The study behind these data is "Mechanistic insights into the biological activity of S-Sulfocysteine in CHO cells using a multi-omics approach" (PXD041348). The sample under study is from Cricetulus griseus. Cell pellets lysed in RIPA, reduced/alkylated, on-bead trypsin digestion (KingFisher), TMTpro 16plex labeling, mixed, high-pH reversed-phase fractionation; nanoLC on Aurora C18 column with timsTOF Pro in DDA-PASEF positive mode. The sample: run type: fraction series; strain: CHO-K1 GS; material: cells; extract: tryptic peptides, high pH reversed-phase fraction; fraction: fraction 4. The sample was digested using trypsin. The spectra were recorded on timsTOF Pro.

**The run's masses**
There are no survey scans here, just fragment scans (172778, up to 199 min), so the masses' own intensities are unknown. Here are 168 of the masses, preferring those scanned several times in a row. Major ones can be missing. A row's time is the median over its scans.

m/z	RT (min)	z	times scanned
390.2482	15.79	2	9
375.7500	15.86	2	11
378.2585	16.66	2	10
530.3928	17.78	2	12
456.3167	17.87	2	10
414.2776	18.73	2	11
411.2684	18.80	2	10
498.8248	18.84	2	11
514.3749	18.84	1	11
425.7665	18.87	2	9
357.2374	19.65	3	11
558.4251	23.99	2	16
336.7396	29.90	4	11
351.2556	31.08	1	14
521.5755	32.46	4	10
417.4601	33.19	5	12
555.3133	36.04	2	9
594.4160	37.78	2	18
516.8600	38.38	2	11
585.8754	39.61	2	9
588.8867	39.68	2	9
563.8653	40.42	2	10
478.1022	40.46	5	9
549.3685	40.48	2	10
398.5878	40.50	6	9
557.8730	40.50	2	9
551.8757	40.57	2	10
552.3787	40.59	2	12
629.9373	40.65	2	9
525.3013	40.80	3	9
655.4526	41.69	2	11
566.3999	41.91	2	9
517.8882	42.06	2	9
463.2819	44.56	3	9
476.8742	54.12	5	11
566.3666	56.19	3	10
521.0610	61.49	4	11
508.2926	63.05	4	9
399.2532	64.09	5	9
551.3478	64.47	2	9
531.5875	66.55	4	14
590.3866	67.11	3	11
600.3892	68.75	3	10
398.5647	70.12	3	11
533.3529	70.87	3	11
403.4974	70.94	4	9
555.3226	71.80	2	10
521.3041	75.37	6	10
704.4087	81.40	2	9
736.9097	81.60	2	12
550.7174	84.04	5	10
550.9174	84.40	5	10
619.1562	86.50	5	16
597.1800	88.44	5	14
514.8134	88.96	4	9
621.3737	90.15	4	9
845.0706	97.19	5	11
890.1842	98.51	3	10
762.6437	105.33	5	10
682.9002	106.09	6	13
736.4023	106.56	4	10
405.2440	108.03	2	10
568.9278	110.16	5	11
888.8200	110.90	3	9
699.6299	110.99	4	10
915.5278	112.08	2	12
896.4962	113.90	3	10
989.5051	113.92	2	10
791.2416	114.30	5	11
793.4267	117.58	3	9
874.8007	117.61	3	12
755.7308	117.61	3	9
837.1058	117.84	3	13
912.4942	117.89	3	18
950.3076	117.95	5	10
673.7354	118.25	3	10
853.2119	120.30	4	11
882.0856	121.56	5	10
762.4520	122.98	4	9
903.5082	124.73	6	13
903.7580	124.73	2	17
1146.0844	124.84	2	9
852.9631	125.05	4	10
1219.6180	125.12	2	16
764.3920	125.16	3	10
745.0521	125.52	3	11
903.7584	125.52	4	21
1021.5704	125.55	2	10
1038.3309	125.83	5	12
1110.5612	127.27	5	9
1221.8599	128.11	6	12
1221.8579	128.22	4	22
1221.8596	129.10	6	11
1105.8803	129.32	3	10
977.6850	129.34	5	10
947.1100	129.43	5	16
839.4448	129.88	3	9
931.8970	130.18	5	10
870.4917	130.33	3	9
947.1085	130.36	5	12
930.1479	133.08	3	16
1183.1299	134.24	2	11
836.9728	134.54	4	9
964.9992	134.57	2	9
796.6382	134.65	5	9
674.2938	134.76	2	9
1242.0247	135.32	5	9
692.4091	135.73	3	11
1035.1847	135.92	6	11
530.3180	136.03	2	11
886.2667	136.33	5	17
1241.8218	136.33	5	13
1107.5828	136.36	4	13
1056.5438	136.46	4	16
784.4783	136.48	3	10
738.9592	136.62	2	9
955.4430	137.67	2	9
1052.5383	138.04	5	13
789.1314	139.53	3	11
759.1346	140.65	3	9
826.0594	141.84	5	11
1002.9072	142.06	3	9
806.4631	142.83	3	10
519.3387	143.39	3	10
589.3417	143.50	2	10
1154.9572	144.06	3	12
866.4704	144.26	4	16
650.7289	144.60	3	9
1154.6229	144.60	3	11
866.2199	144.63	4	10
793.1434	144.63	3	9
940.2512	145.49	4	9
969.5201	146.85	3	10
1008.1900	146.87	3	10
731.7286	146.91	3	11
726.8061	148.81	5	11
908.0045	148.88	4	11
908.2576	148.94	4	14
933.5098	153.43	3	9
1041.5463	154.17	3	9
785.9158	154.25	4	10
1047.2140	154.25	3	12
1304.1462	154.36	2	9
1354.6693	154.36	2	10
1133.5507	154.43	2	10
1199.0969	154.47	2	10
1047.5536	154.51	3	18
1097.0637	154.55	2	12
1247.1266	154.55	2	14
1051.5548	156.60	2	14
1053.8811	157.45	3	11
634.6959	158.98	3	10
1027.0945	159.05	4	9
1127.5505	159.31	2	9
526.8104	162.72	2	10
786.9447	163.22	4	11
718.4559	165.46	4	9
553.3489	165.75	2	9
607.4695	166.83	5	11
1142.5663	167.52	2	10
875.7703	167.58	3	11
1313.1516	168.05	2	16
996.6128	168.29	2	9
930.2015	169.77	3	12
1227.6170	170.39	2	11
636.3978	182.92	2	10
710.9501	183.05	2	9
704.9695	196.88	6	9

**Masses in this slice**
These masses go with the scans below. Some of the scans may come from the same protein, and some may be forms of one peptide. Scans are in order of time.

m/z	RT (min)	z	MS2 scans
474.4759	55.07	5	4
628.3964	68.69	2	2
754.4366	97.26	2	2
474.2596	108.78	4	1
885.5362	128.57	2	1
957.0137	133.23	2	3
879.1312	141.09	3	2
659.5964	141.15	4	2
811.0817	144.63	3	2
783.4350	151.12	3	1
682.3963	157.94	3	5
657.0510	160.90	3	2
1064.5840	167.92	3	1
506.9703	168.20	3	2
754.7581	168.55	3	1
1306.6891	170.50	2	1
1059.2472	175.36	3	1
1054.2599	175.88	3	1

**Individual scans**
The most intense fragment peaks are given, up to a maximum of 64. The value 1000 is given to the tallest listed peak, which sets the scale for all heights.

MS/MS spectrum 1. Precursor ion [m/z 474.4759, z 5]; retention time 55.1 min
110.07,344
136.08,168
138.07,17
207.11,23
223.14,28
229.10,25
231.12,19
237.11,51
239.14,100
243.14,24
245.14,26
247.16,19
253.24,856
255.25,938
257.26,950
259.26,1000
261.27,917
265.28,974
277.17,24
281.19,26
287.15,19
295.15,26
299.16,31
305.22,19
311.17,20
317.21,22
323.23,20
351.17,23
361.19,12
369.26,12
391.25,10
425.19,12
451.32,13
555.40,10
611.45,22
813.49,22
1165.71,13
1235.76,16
Sequence: no peptide assigned

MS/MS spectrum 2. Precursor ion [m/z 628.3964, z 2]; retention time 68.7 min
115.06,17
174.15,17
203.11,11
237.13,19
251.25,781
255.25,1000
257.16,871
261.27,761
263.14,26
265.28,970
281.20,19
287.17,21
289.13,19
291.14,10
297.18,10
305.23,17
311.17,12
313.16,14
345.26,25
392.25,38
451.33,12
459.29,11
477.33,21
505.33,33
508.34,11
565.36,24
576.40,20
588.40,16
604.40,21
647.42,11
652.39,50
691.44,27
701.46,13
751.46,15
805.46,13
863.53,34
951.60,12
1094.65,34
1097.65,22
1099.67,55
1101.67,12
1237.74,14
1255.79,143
Sequence: [TMTpro]-SLVSGGK[TMTpro] [0.90]
Assignments: [(508.34, "y_2"), (565.36, "y_3"), (652.39, "y_4"), (751.46, "y_5"), (392.25, "b_1"), (505.33, "b_2"), (604.40, "b_3"), (691.44, "b_4"), (805.46, "b_6"), (477.33, "a_2"), (576.40, "a_3")]

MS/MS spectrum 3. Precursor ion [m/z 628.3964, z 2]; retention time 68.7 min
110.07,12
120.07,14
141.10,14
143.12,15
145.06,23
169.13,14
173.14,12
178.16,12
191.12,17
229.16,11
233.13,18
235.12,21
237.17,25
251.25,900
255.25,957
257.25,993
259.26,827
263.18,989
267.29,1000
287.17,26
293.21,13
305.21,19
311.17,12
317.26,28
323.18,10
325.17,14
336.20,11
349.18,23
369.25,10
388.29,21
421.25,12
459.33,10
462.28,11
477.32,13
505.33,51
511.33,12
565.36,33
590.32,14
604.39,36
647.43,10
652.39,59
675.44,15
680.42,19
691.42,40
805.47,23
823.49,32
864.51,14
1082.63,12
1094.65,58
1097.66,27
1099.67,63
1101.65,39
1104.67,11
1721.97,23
The same precursor as scan 2 and at about the same time. Shared peaks include scan 2's b_2, b_3, b_6, y_3 and y_4.
Sequence: [TMTpro]-SLVSGGK[TMTpro] [0.90]
Assignments: [(565.36, "y_3"), (652.39, "y_4"), (505.33, "b_2"), (604.39, "b_3"), (691.42, "b_4"), (805.47, "b_6")]

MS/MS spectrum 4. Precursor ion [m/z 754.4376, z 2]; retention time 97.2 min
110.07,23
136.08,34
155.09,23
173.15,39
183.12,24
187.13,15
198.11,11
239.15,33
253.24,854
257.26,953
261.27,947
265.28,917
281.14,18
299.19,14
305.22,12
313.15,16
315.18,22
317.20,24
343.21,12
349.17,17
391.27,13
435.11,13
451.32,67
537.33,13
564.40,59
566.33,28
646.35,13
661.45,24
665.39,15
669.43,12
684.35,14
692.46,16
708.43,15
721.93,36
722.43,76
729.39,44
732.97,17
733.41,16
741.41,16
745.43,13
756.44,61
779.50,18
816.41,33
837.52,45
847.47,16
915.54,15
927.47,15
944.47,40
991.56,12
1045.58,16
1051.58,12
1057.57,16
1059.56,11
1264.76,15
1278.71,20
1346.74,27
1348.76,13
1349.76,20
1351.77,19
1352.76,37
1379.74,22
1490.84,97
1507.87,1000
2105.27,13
Sequence: [TMTpro]-NFYSQLK[TMTpro] [0.90]
Assignments: [(451.32, "y_1"), (564.40, "y_2"), (692.46, "y_3"), (779.50, "y_4"), (566.33, "b_2"), (729.39, "b_3"), (816.41, "b_4"), (944.47, "b_5"), (1057.57, "b_6"), (927.47, "b_5-NH3"), (391.27, "a_1"), (745.43, "precursor-H2O 2+"), (1507.87, "precursor"), (136.08, "immonium Y"), (305.22, "intact tag")]

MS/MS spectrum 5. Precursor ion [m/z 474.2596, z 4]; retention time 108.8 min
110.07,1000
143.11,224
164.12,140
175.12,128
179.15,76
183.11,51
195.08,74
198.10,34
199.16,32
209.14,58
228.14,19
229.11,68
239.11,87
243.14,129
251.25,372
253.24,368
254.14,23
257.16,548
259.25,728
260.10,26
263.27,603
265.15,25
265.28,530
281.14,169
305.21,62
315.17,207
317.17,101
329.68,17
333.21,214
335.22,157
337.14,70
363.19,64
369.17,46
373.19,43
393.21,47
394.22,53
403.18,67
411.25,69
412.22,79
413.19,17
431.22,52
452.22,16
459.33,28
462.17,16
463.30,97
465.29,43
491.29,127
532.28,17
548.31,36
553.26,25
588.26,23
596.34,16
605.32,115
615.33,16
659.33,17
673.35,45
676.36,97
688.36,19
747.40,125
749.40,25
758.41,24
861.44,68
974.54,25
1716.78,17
Sequence: [TMTpro]-WMQGLLNAAGHHVR [0.99]
Assignments: [(175.12, "y_1"), (411.25, "y_3"), (548.31, "y_4"), (605.32, "y_5"), (676.36, "y_6"), (747.40, "y_7"), (861.44, "y_8"), (431.22, "y_8 2+"), (974.54, "y_9"), (491.29, "b_1"), (257.16, "y_2-NH3"), (394.22, "y_3-NH3"), (659.33, "y_6-NH3"), (463.30, "a_1"), (403.18, "int. AGHH"), (110.07, "immonium H"), (305.21, "intact tag")]

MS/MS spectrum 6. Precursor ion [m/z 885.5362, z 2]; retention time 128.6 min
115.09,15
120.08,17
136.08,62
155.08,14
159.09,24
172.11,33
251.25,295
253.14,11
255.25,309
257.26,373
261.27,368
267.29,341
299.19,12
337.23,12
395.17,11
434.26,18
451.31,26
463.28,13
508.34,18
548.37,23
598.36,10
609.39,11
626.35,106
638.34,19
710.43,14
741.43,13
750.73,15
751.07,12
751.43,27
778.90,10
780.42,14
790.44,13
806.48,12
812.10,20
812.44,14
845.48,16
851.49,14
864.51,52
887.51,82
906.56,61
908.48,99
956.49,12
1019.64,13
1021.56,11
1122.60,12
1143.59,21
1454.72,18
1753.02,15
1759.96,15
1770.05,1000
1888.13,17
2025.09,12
Sequence: [TMTpro]-EFGILPVTTGK[TMTpro] [0.90]
Assignments: [(451.31, "y_1"), (508.34, "y_2"), (609.39, "y_3"), (710.43, "y_4"), (906.56, "y_6"), (1019.64, "y_7"), (434.26, "b_1"), (638.34, "b_3"), (751.43, "b_4"), (864.51, "b_5"), (1770.05, "precursor"), (120.08, "immonium F")]

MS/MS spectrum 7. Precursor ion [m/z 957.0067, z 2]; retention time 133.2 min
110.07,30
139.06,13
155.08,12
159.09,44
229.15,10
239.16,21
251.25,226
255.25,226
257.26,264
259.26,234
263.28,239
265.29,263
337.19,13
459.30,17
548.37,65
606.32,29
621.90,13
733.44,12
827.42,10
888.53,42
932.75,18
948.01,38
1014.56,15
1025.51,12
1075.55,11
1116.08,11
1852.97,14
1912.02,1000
Sequence: [TMTpro]-WDNGTFPGWPK[TMTpro] [0.90]
Assignments: [(548.37, "y_2"), (888.53, "y_5"), (606.32, "b_2"), (1025.51, "b_6"), (948.01, "precursor-H2O 2+"), (159.09, "immonium W")]

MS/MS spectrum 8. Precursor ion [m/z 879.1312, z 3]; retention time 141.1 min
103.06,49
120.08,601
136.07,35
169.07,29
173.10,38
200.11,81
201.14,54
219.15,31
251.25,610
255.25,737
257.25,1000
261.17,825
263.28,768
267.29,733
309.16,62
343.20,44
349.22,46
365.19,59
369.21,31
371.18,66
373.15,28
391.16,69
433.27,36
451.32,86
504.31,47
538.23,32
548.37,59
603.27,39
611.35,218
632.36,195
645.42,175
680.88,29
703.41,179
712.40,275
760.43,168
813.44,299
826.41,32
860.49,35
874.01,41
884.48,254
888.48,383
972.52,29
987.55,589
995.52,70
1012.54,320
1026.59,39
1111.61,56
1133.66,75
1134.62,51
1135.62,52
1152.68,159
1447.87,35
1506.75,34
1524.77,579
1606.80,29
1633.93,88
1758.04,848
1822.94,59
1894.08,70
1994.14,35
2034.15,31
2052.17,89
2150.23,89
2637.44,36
Sequence: [TMTpro]-QAQAGQVFENFVQATTC[Carbamidomethyl]K[TMTpro] [0.99]
Assignments: [(451.32, "y_1"), (611.35, "y_2"), (712.40, "y_3"), (813.44, "y_4"), (884.48, "y_5"), (1012.54, "y_6"), (1111.61, "y_7"), (433.27, "b_1"), (504.31, "b_2"), (632.36, "b_3"), (703.41, "b_4"), (760.43, "b_5"), (888.48, "b_6"), (987.55, "b_7"), (1134.62, "b_8"), (1524.77, "b_11"), (1822.94, "b_14"), (995.52, "y_6-NH3"), (1506.75, "b_11-H2O"), (1606.80, "b_12-NH3"), (860.49, "a_6"), (373.15, "int. FEN-H2O"), (391.16, "int. FEN"), (538.23, "int. FENF"), (120.08, "immonium F"), (1135.62, "b_8 isotope")]
Likely also present: [TMTpro]-GSASLK[TMTpro]PPTADLFTGVLPNNYNPPK[TMTpro], charge 4, m/z 878.50; its peaks: y_2 548.37, y_3 645.42, b_9 1447.87, b_11 1633.93, b_13 1894.08, b_15 2052.17

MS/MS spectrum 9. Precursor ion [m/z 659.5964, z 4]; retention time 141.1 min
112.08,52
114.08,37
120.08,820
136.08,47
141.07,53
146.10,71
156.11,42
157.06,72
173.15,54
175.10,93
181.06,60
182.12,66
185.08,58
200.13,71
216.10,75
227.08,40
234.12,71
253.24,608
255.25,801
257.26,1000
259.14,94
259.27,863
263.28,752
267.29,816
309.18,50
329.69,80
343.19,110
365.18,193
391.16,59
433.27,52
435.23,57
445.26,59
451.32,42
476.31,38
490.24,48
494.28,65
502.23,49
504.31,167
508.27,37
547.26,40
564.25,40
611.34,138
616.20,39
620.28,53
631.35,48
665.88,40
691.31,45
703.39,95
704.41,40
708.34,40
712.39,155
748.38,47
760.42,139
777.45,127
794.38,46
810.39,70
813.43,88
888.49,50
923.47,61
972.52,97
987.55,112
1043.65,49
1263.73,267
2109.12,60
Same neutral mass as scan 8, in a different charge state and at about the same time. Shared peaks include scan 8's b_4, b_5, b_6, b_7, y_1, y_2, y_3 and y_4.
Sequence: [TMTpro]-QAQAGQVFENFVQATTC[Carbamidomethyl]K[TMTpro] [0.99]
Assignments: [(451.32, "y_1"), (611.34, "y_2"), (712.39, "y_3"), (813.43, "y_4"), (433.27, "b_1"), (504.31, "b_2"), (703.39, "b_4"), (760.42, "b_5"), (888.49, "b_6"), (987.55, "b_7"), (476.31, "a_2"), (120.08, "immonium F")]

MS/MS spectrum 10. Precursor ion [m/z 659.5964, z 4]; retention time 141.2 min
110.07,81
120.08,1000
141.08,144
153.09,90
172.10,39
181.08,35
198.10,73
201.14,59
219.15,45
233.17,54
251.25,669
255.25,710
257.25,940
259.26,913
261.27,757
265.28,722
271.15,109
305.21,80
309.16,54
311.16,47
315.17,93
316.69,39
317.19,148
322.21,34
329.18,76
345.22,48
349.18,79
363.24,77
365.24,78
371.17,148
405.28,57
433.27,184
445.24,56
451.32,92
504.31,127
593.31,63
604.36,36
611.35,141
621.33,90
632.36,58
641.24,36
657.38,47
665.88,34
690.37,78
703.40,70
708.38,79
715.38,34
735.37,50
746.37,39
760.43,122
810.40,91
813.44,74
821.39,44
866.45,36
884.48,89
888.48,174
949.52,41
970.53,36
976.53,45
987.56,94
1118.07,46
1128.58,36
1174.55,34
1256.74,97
The same precursor as scan 9 and at about the same time. The peaks in common include scan 9's b_2, b_4, b_5, b_6, b_7, y_1, y_2 and y_4.
Sequence: [TMTpro]-QAQAGQVFENFVQATTC[Carbamidomethyl]K[TMTpro] [0.99]
Assignments: [(451.32, "y_1"), (611.35, "y_2"), (813.44, "y_4"), (884.48, "y_5"), (433.27, "b_1"), (504.31, "b_2"), (632.36, "b_3"), (703.40, "b_4"), (760.43, "b_5"), (888.48, "b_6"), (987.56, "b_7"), (621.33, "y_8-NH3 2+"), (970.53, "b_7-NH3"), (405.28, "a_1"), (120.08, "immonium F")]

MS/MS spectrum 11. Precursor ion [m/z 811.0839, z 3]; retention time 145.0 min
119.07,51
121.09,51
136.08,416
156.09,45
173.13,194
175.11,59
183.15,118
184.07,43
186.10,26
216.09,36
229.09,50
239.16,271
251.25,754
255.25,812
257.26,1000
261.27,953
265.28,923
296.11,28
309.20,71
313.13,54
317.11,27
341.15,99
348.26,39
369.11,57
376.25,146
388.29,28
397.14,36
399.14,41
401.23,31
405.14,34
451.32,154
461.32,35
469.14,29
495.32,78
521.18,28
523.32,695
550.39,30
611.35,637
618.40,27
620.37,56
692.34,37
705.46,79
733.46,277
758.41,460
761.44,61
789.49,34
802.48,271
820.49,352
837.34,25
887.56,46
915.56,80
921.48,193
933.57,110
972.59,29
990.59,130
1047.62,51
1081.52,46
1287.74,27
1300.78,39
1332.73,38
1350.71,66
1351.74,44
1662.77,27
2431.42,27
Sequence: [TMTpro]-AFPLSLGGSDTC[Carbamidomethyl]YFC[Carbamidomethyl]K[TMTpro] [0.99]
Assignments: [(451.32, "y_1"), (611.35, "y_2"), (758.41, "y_3"), (921.48, "y_4"), (1081.52, "y_5"), (376.25, "b_1"), (523.32, "b_2"), (620.37, "b_3"), (733.46, "b_4"), (820.49, "b_5"), (933.57, "b_6"), (990.59, "b_7"), (1047.62, "b_8"), (1350.71, "b_11"), (802.48, "b_5-H2O"), (915.56, "b_6-H2O"), (972.59, "b_7-H2O"), (348.26, "a_1"), (495.32, "a_2"), (705.46, "a_4"), (136.08, "immonium Y")]

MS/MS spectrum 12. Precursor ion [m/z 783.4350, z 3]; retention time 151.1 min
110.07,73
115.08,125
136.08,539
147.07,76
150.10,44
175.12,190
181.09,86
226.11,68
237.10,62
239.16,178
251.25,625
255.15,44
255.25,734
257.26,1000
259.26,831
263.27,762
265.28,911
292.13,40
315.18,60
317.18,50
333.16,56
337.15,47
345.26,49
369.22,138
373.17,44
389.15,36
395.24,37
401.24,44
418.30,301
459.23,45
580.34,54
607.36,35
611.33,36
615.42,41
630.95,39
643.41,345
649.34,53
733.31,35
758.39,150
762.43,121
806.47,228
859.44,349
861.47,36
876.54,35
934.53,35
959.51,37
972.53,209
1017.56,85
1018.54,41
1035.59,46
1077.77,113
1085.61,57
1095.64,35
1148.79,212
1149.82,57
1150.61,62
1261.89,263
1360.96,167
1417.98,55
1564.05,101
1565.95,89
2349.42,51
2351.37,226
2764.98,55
Sequence: [TMTpro]-LPQYQTDLLLTFNQPPR [0.99]
Assignments: [(175.12, "y_1"), (369.22, "y_3"), (611.33, "y_5"), (758.39, "y_6"), (859.44, "y_7"), (972.53, "y_8"), (1085.61, "y_9"), (418.30, "b_1"), (643.41, "b_3"), (806.47, "b_4"), (934.53, "b_5"), (1035.59, "b_6"), (1150.61, "b_7"), (255.15, "y_2-NH3"), (1017.56, "b_6-H2O"), (1018.54, "b_6-NH3"), (615.42, "a_3"), (733.31, "int. PQYQTD"), (136.08, "immonium Y")]

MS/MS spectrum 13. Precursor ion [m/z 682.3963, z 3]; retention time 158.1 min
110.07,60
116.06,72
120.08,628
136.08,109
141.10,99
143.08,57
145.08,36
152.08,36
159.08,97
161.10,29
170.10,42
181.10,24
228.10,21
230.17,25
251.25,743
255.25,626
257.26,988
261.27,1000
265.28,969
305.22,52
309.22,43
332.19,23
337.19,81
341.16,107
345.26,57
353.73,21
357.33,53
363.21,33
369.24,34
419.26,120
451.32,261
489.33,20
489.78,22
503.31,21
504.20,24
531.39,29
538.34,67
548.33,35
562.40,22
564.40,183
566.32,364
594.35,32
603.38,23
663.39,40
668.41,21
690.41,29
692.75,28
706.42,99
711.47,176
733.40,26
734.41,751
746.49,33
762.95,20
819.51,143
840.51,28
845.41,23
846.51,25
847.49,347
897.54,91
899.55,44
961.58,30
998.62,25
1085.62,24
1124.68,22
Sequence: [TMTpro]-NFPALLSTGEFLK[TMTpro] [0.90]
Assignments: [(451.32, "y_1"), (564.40, "y_2"), (711.47, "y_3"), (840.51, "y_4"), (897.54, "y_5"), (1085.62, "y_7"), (419.26, "b_1"), (566.32, "b_2"), (663.39, "b_3"), (734.41, "b_4"), (847.49, "b_5"), (706.42, "a_4"), (120.08, "immonium F")]

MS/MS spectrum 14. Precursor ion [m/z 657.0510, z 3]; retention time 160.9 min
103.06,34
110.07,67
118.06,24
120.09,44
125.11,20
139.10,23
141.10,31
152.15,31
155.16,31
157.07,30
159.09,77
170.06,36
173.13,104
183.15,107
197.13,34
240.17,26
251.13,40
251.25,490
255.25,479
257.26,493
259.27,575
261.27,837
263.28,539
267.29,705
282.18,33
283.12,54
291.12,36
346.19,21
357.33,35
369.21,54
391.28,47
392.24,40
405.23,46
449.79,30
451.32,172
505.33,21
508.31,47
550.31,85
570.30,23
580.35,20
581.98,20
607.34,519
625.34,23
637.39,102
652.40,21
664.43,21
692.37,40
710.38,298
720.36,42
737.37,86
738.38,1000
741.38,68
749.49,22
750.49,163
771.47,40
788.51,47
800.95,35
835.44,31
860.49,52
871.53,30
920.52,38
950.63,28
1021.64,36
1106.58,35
Sequence: [TMTpro]-SASGMPLASLLWK[TMTpro] [0.99]
Assignments: [(451.32, "y_1"), (637.39, "y_2"), (750.49, "y_3"), (1021.64, "y_6"), (392.24, "b_1"), (550.31, "b_3"), (607.34, "b_4"), (738.38, "b_5"), (835.44, "b_6"), (1106.58, "b_9"), (720.36, "b_5-H2O"), (710.38, "a_5"), (282.18, "int. PLA"), (369.21, "int. PLAS")]

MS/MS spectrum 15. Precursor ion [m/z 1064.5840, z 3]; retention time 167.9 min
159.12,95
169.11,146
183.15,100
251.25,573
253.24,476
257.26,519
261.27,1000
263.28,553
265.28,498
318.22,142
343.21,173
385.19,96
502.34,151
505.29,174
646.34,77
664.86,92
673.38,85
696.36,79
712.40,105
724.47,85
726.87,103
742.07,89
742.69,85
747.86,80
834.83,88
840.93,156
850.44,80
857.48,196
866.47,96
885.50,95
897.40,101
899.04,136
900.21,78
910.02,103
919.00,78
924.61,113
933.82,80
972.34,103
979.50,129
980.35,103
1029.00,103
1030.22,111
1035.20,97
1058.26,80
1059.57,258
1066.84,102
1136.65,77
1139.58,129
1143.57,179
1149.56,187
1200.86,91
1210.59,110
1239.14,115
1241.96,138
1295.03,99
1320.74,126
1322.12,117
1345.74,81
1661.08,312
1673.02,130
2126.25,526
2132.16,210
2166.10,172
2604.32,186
Sequence: [TMTpro]-MENILSGNPLLNLTGPSQPQANFK[TMTpro] [0.60] or [TMTpro]-M[Oxidation]LAWHVVRC[Carbamidomethyl]RWGPLSVVLRPPGER [0.10]
The evidence is split between these peptides.
Assignments for the first candidate: [(1136.65, "y_7"), (1320.74, "y_9"), (910.02, "y_14 2+")]

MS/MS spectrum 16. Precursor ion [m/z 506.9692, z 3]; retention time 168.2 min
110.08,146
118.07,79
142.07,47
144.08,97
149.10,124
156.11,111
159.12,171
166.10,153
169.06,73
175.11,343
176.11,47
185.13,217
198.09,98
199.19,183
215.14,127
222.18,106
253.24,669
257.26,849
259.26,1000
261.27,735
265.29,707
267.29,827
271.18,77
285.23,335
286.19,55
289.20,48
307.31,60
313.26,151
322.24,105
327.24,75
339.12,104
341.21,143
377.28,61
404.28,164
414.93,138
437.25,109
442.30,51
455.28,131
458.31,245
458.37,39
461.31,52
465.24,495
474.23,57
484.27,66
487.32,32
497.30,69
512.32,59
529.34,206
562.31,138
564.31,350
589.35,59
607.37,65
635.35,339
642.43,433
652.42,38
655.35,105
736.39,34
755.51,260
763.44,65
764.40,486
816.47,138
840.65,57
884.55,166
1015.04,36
Sequence: [TMTpro]-C[Carbamidomethyl]VAEIIAGLIR [0.99]
Assignments: [(458.31, "y_4"), (529.34, "y_5"), (642.43, "y_6"), (755.51, "y_7"), (884.55, "y_8"), (465.24, "b_1"), (564.31, "b_2"), (635.35, "b_3"), (764.40, "b_4"), (271.18, "y_2-NH3"), (512.32, "y_5-NH3"), (437.25, "a_1")]

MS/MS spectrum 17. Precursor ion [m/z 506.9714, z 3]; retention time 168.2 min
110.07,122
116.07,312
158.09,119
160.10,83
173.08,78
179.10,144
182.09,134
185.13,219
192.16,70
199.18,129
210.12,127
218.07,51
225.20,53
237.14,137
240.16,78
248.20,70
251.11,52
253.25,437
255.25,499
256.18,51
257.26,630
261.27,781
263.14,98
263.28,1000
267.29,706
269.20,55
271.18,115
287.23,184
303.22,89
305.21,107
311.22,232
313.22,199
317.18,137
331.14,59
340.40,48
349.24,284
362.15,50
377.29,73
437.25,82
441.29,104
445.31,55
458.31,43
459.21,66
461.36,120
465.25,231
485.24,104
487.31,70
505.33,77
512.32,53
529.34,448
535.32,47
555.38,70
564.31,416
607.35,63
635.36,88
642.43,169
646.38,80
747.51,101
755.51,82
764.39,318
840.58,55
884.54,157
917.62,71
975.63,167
Same precursor as scan 16 and at about the same time. The peaks in common include scan 16's b_1, b_2, b_3, b_4, y_4, y_5, y_6 and y_7.
Sequence: [TMTpro]-C[Carbamidomethyl]VAEIIAGLIR [0.99]
Assignments: [(458.31, "y_4"), (529.34, "y_5"), (642.43, "y_6"), (755.51, "y_7"), (465.25, "b_1"), (564.31, "b_2"), (635.36, "b_3"), (764.39, "b_4"), (158.09, "y_1-NH3"), (512.32, "y_5-NH3"), (437.25, "a_1"), (607.35, "a_3")]

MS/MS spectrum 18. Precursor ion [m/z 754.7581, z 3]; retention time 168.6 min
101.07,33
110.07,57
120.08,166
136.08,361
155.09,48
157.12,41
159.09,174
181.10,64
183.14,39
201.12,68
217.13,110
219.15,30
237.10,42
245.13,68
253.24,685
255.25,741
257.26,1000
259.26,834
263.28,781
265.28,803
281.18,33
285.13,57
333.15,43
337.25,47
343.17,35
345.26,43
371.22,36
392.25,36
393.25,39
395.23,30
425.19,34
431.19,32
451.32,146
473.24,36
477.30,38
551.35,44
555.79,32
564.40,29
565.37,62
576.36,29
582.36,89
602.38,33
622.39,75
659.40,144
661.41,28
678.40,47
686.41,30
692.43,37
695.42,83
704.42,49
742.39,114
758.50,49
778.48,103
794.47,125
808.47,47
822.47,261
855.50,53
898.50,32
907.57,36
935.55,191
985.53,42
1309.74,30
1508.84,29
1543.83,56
Sequence: [TMTpro]-SPIGYLPFVEIC[Carbamidomethyl]MK[TMTpro] [0.99]
Assignments: [(451.32, "y_1"), (582.36, "y_2"), (742.39, "y_3"), (392.25, "b_1"), (602.38, "b_3"), (659.40, "b_4"), (822.47, "b_5"), (935.55, "b_6"), (794.47, "a_5"), (120.08, "immonium F"), (136.08, "immonium Y")]

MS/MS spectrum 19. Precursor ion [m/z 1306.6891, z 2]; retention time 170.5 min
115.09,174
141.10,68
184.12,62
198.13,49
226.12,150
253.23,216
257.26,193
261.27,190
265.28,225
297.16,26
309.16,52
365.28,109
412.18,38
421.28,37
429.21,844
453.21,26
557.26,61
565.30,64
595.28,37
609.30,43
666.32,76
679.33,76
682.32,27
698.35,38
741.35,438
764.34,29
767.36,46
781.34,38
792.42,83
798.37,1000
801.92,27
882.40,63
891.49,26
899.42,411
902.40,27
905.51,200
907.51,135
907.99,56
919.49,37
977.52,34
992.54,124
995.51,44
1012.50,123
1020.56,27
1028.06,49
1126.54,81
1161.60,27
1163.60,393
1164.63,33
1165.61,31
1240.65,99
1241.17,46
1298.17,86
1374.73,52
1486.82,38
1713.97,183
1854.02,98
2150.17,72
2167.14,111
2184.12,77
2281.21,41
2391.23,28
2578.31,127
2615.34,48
Sequence: [TMTpro]-MENILSGNPLLNLTGPSQPQAN [0.99]
Assignments: [(429.21, "y_4"), (557.26, "y_5"), (741.35, "y_7"), (798.37, "y_8"), (899.42, "y_9"), (1012.50, "y_10"), (1126.54, "y_11"), (679.33, "b_3"), (792.42, "b_4"), (905.51, "b_5"), (992.54, "b_6"), (1163.60, "b_8"), (1486.82, "b_11"), (2281.21, "b_19"), (412.18, "y_4-NH3"), (781.34, "y_8-NH3"), (882.40, "y_9-NH3"), (1854.02, "b_15-H2O"), (2167.14, "b_18-NH3"), (1298.17, "precursor-NH3 2+"), (226.12, "int. QP"), (609.30, "int. PSQPQA")]

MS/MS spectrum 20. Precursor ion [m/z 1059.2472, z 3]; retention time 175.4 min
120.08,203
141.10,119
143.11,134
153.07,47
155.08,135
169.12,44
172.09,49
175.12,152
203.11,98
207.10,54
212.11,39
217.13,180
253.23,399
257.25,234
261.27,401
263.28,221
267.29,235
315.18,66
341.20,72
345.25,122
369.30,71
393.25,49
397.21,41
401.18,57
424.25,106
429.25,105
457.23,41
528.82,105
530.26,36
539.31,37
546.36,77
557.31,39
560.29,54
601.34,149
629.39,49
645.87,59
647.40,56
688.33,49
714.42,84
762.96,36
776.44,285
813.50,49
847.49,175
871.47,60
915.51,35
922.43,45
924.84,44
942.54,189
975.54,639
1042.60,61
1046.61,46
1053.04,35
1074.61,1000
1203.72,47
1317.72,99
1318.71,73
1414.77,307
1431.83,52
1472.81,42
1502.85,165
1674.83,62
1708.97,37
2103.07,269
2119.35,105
Sequence: [TMTpro]-AVATEAQVPFLAMAGPEFVEVIGGLGAAR [0.99]
Assignments: [(175.12, "y_1"), (601.34, "y_7"), (714.42, "y_8"), (813.50, "y_9"), (942.54, "y_10"), (1317.72, "y_13"), (1414.77, "y_14"), (546.36, "b_3"), (647.40, "b_4"), (776.44, "b_5"), (847.49, "b_6"), (975.54, "b_7"), (1074.61, "b_8"), (1318.71, "b_10"), (1431.83, "b_11"), (1502.85, "b_12"), (629.39, "b_4-H2O"), (1046.61, "a_8"), (155.08, "int. GP"), (429.25, "int. PFLA"), (560.29, "int. PFLAM"), (120.08, "immonium F")]

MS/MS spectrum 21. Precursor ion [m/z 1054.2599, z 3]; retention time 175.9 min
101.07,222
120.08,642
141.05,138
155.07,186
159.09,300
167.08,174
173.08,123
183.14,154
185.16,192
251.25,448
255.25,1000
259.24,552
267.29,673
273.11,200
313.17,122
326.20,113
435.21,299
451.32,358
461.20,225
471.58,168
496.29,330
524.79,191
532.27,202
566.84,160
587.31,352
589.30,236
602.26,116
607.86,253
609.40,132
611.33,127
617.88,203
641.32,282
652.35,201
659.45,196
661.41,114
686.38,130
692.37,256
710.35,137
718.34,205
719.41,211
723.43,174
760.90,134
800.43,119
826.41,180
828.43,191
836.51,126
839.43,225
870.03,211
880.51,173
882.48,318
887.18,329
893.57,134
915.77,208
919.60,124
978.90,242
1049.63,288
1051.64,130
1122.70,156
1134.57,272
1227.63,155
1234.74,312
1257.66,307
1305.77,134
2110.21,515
Sequence: [TMTpro]-LLQFLVDTAMPASVITTQGLAVPDTVR [0.90]
Assignments: [(587.31, "y_5"), (686.38, "y_6"), (1257.66, "y_12"), (659.45, "b_3"), (919.60, "b_5"), (1234.74, "b_8"), (1305.77, "b_9"), (101.07, "immonium Q"), (120.08, "immonium F")]

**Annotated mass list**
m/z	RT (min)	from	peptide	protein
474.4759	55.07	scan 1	unassigned	-
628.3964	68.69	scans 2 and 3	[TMTpro]-SLVSGGK[TMTpro]	Psme4
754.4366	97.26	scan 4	[TMTpro]-NFYSQLK[TMTpro]	Mical2
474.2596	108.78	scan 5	[TMTpro]-WMQGLLNAAGHHVR	Mical2
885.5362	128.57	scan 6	[TMTpro]-EFGILPVTTGK[TMTpro]	Mical2
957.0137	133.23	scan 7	[TMTpro]-WDNGTFPGWPK[TMTpro]	Sf3a3
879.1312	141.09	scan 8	[TMTpro]-QAQAGQVFENFVQATTC[Carbamidomethyl]K[TMTpro]	Mical2
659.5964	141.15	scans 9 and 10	[TMTpro]-QAQAGQVFENFVQATTC[Carbamidomethyl]K[TMTpro]	Mical2
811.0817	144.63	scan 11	[TMTpro]-AFPLSLGGSDTC[Carbamidomethyl]YFC[Carbamidomethyl]K[TMTpro]	Mical2
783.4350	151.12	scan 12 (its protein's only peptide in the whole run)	[TMTpro]-LPQYQTDLLLTFNQPPR	Rangrf (rests on one peptide)
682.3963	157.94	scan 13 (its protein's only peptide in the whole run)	[TMTpro]-NFPALLSTGEFLK[TMTpro]	Klhl9 (rests on one peptide)
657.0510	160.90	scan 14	[TMTpro]-SASGMPLASLLWK[TMTpro]	Vps16
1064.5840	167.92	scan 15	[TMTpro]-MENILSGNPLLNLTGPSQPQANFK[TMTpro] (uncertain)	Spliceosome-associated protein CWC15 homolog (A0A061I542), if the peptide is right
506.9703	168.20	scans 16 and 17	[TMTpro]-C[Carbamidomethyl]VAEIIAGLIR	Psme4
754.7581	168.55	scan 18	[TMTpro]-SPIGYLPFVEIC[Carbamidomethyl]MK[TMTpro]	Vps16
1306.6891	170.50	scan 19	[TMTpro]-MENILSGNPLLNLTGPSQPQAN	Spliceosome-associated protein CWC15 homolog (A0A061I542)
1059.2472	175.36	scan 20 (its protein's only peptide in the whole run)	[TMTpro]-AVATEAQVPFLAMAGPEFVEVIGGLGAAR	Spg7 (rests on one peptide)
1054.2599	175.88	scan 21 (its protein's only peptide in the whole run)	[TMTpro]-LLQFLVDTAMPASVITTQGLAVPDTVR	Ints5 (rests on one peptide)

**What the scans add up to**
- Scans 2, 3, 16 and 17: 2 peptides of Proteasome activator complex subunit 4 (Psme4, A0A9J7F085). These scans cover residues 488-494 and 1400-1410 of its 1865 residues.
- Scans 4, 5, 6, 8, 9, 10 and 11: 5 peptides of F-actin monooxygenase (Mical2, A0A9J7GS52). These scans cover residues 9-26, 48-54, 587-597, 968-983 and 1119-1132 of its 1186 residues.
- Scans 14 and 18: 2 peptides of Vacuolar protein sorting-associated protein 16 homolog (Vps16, G3H445). These scans cover residues 70-82 and 752-765 of its 839 residues.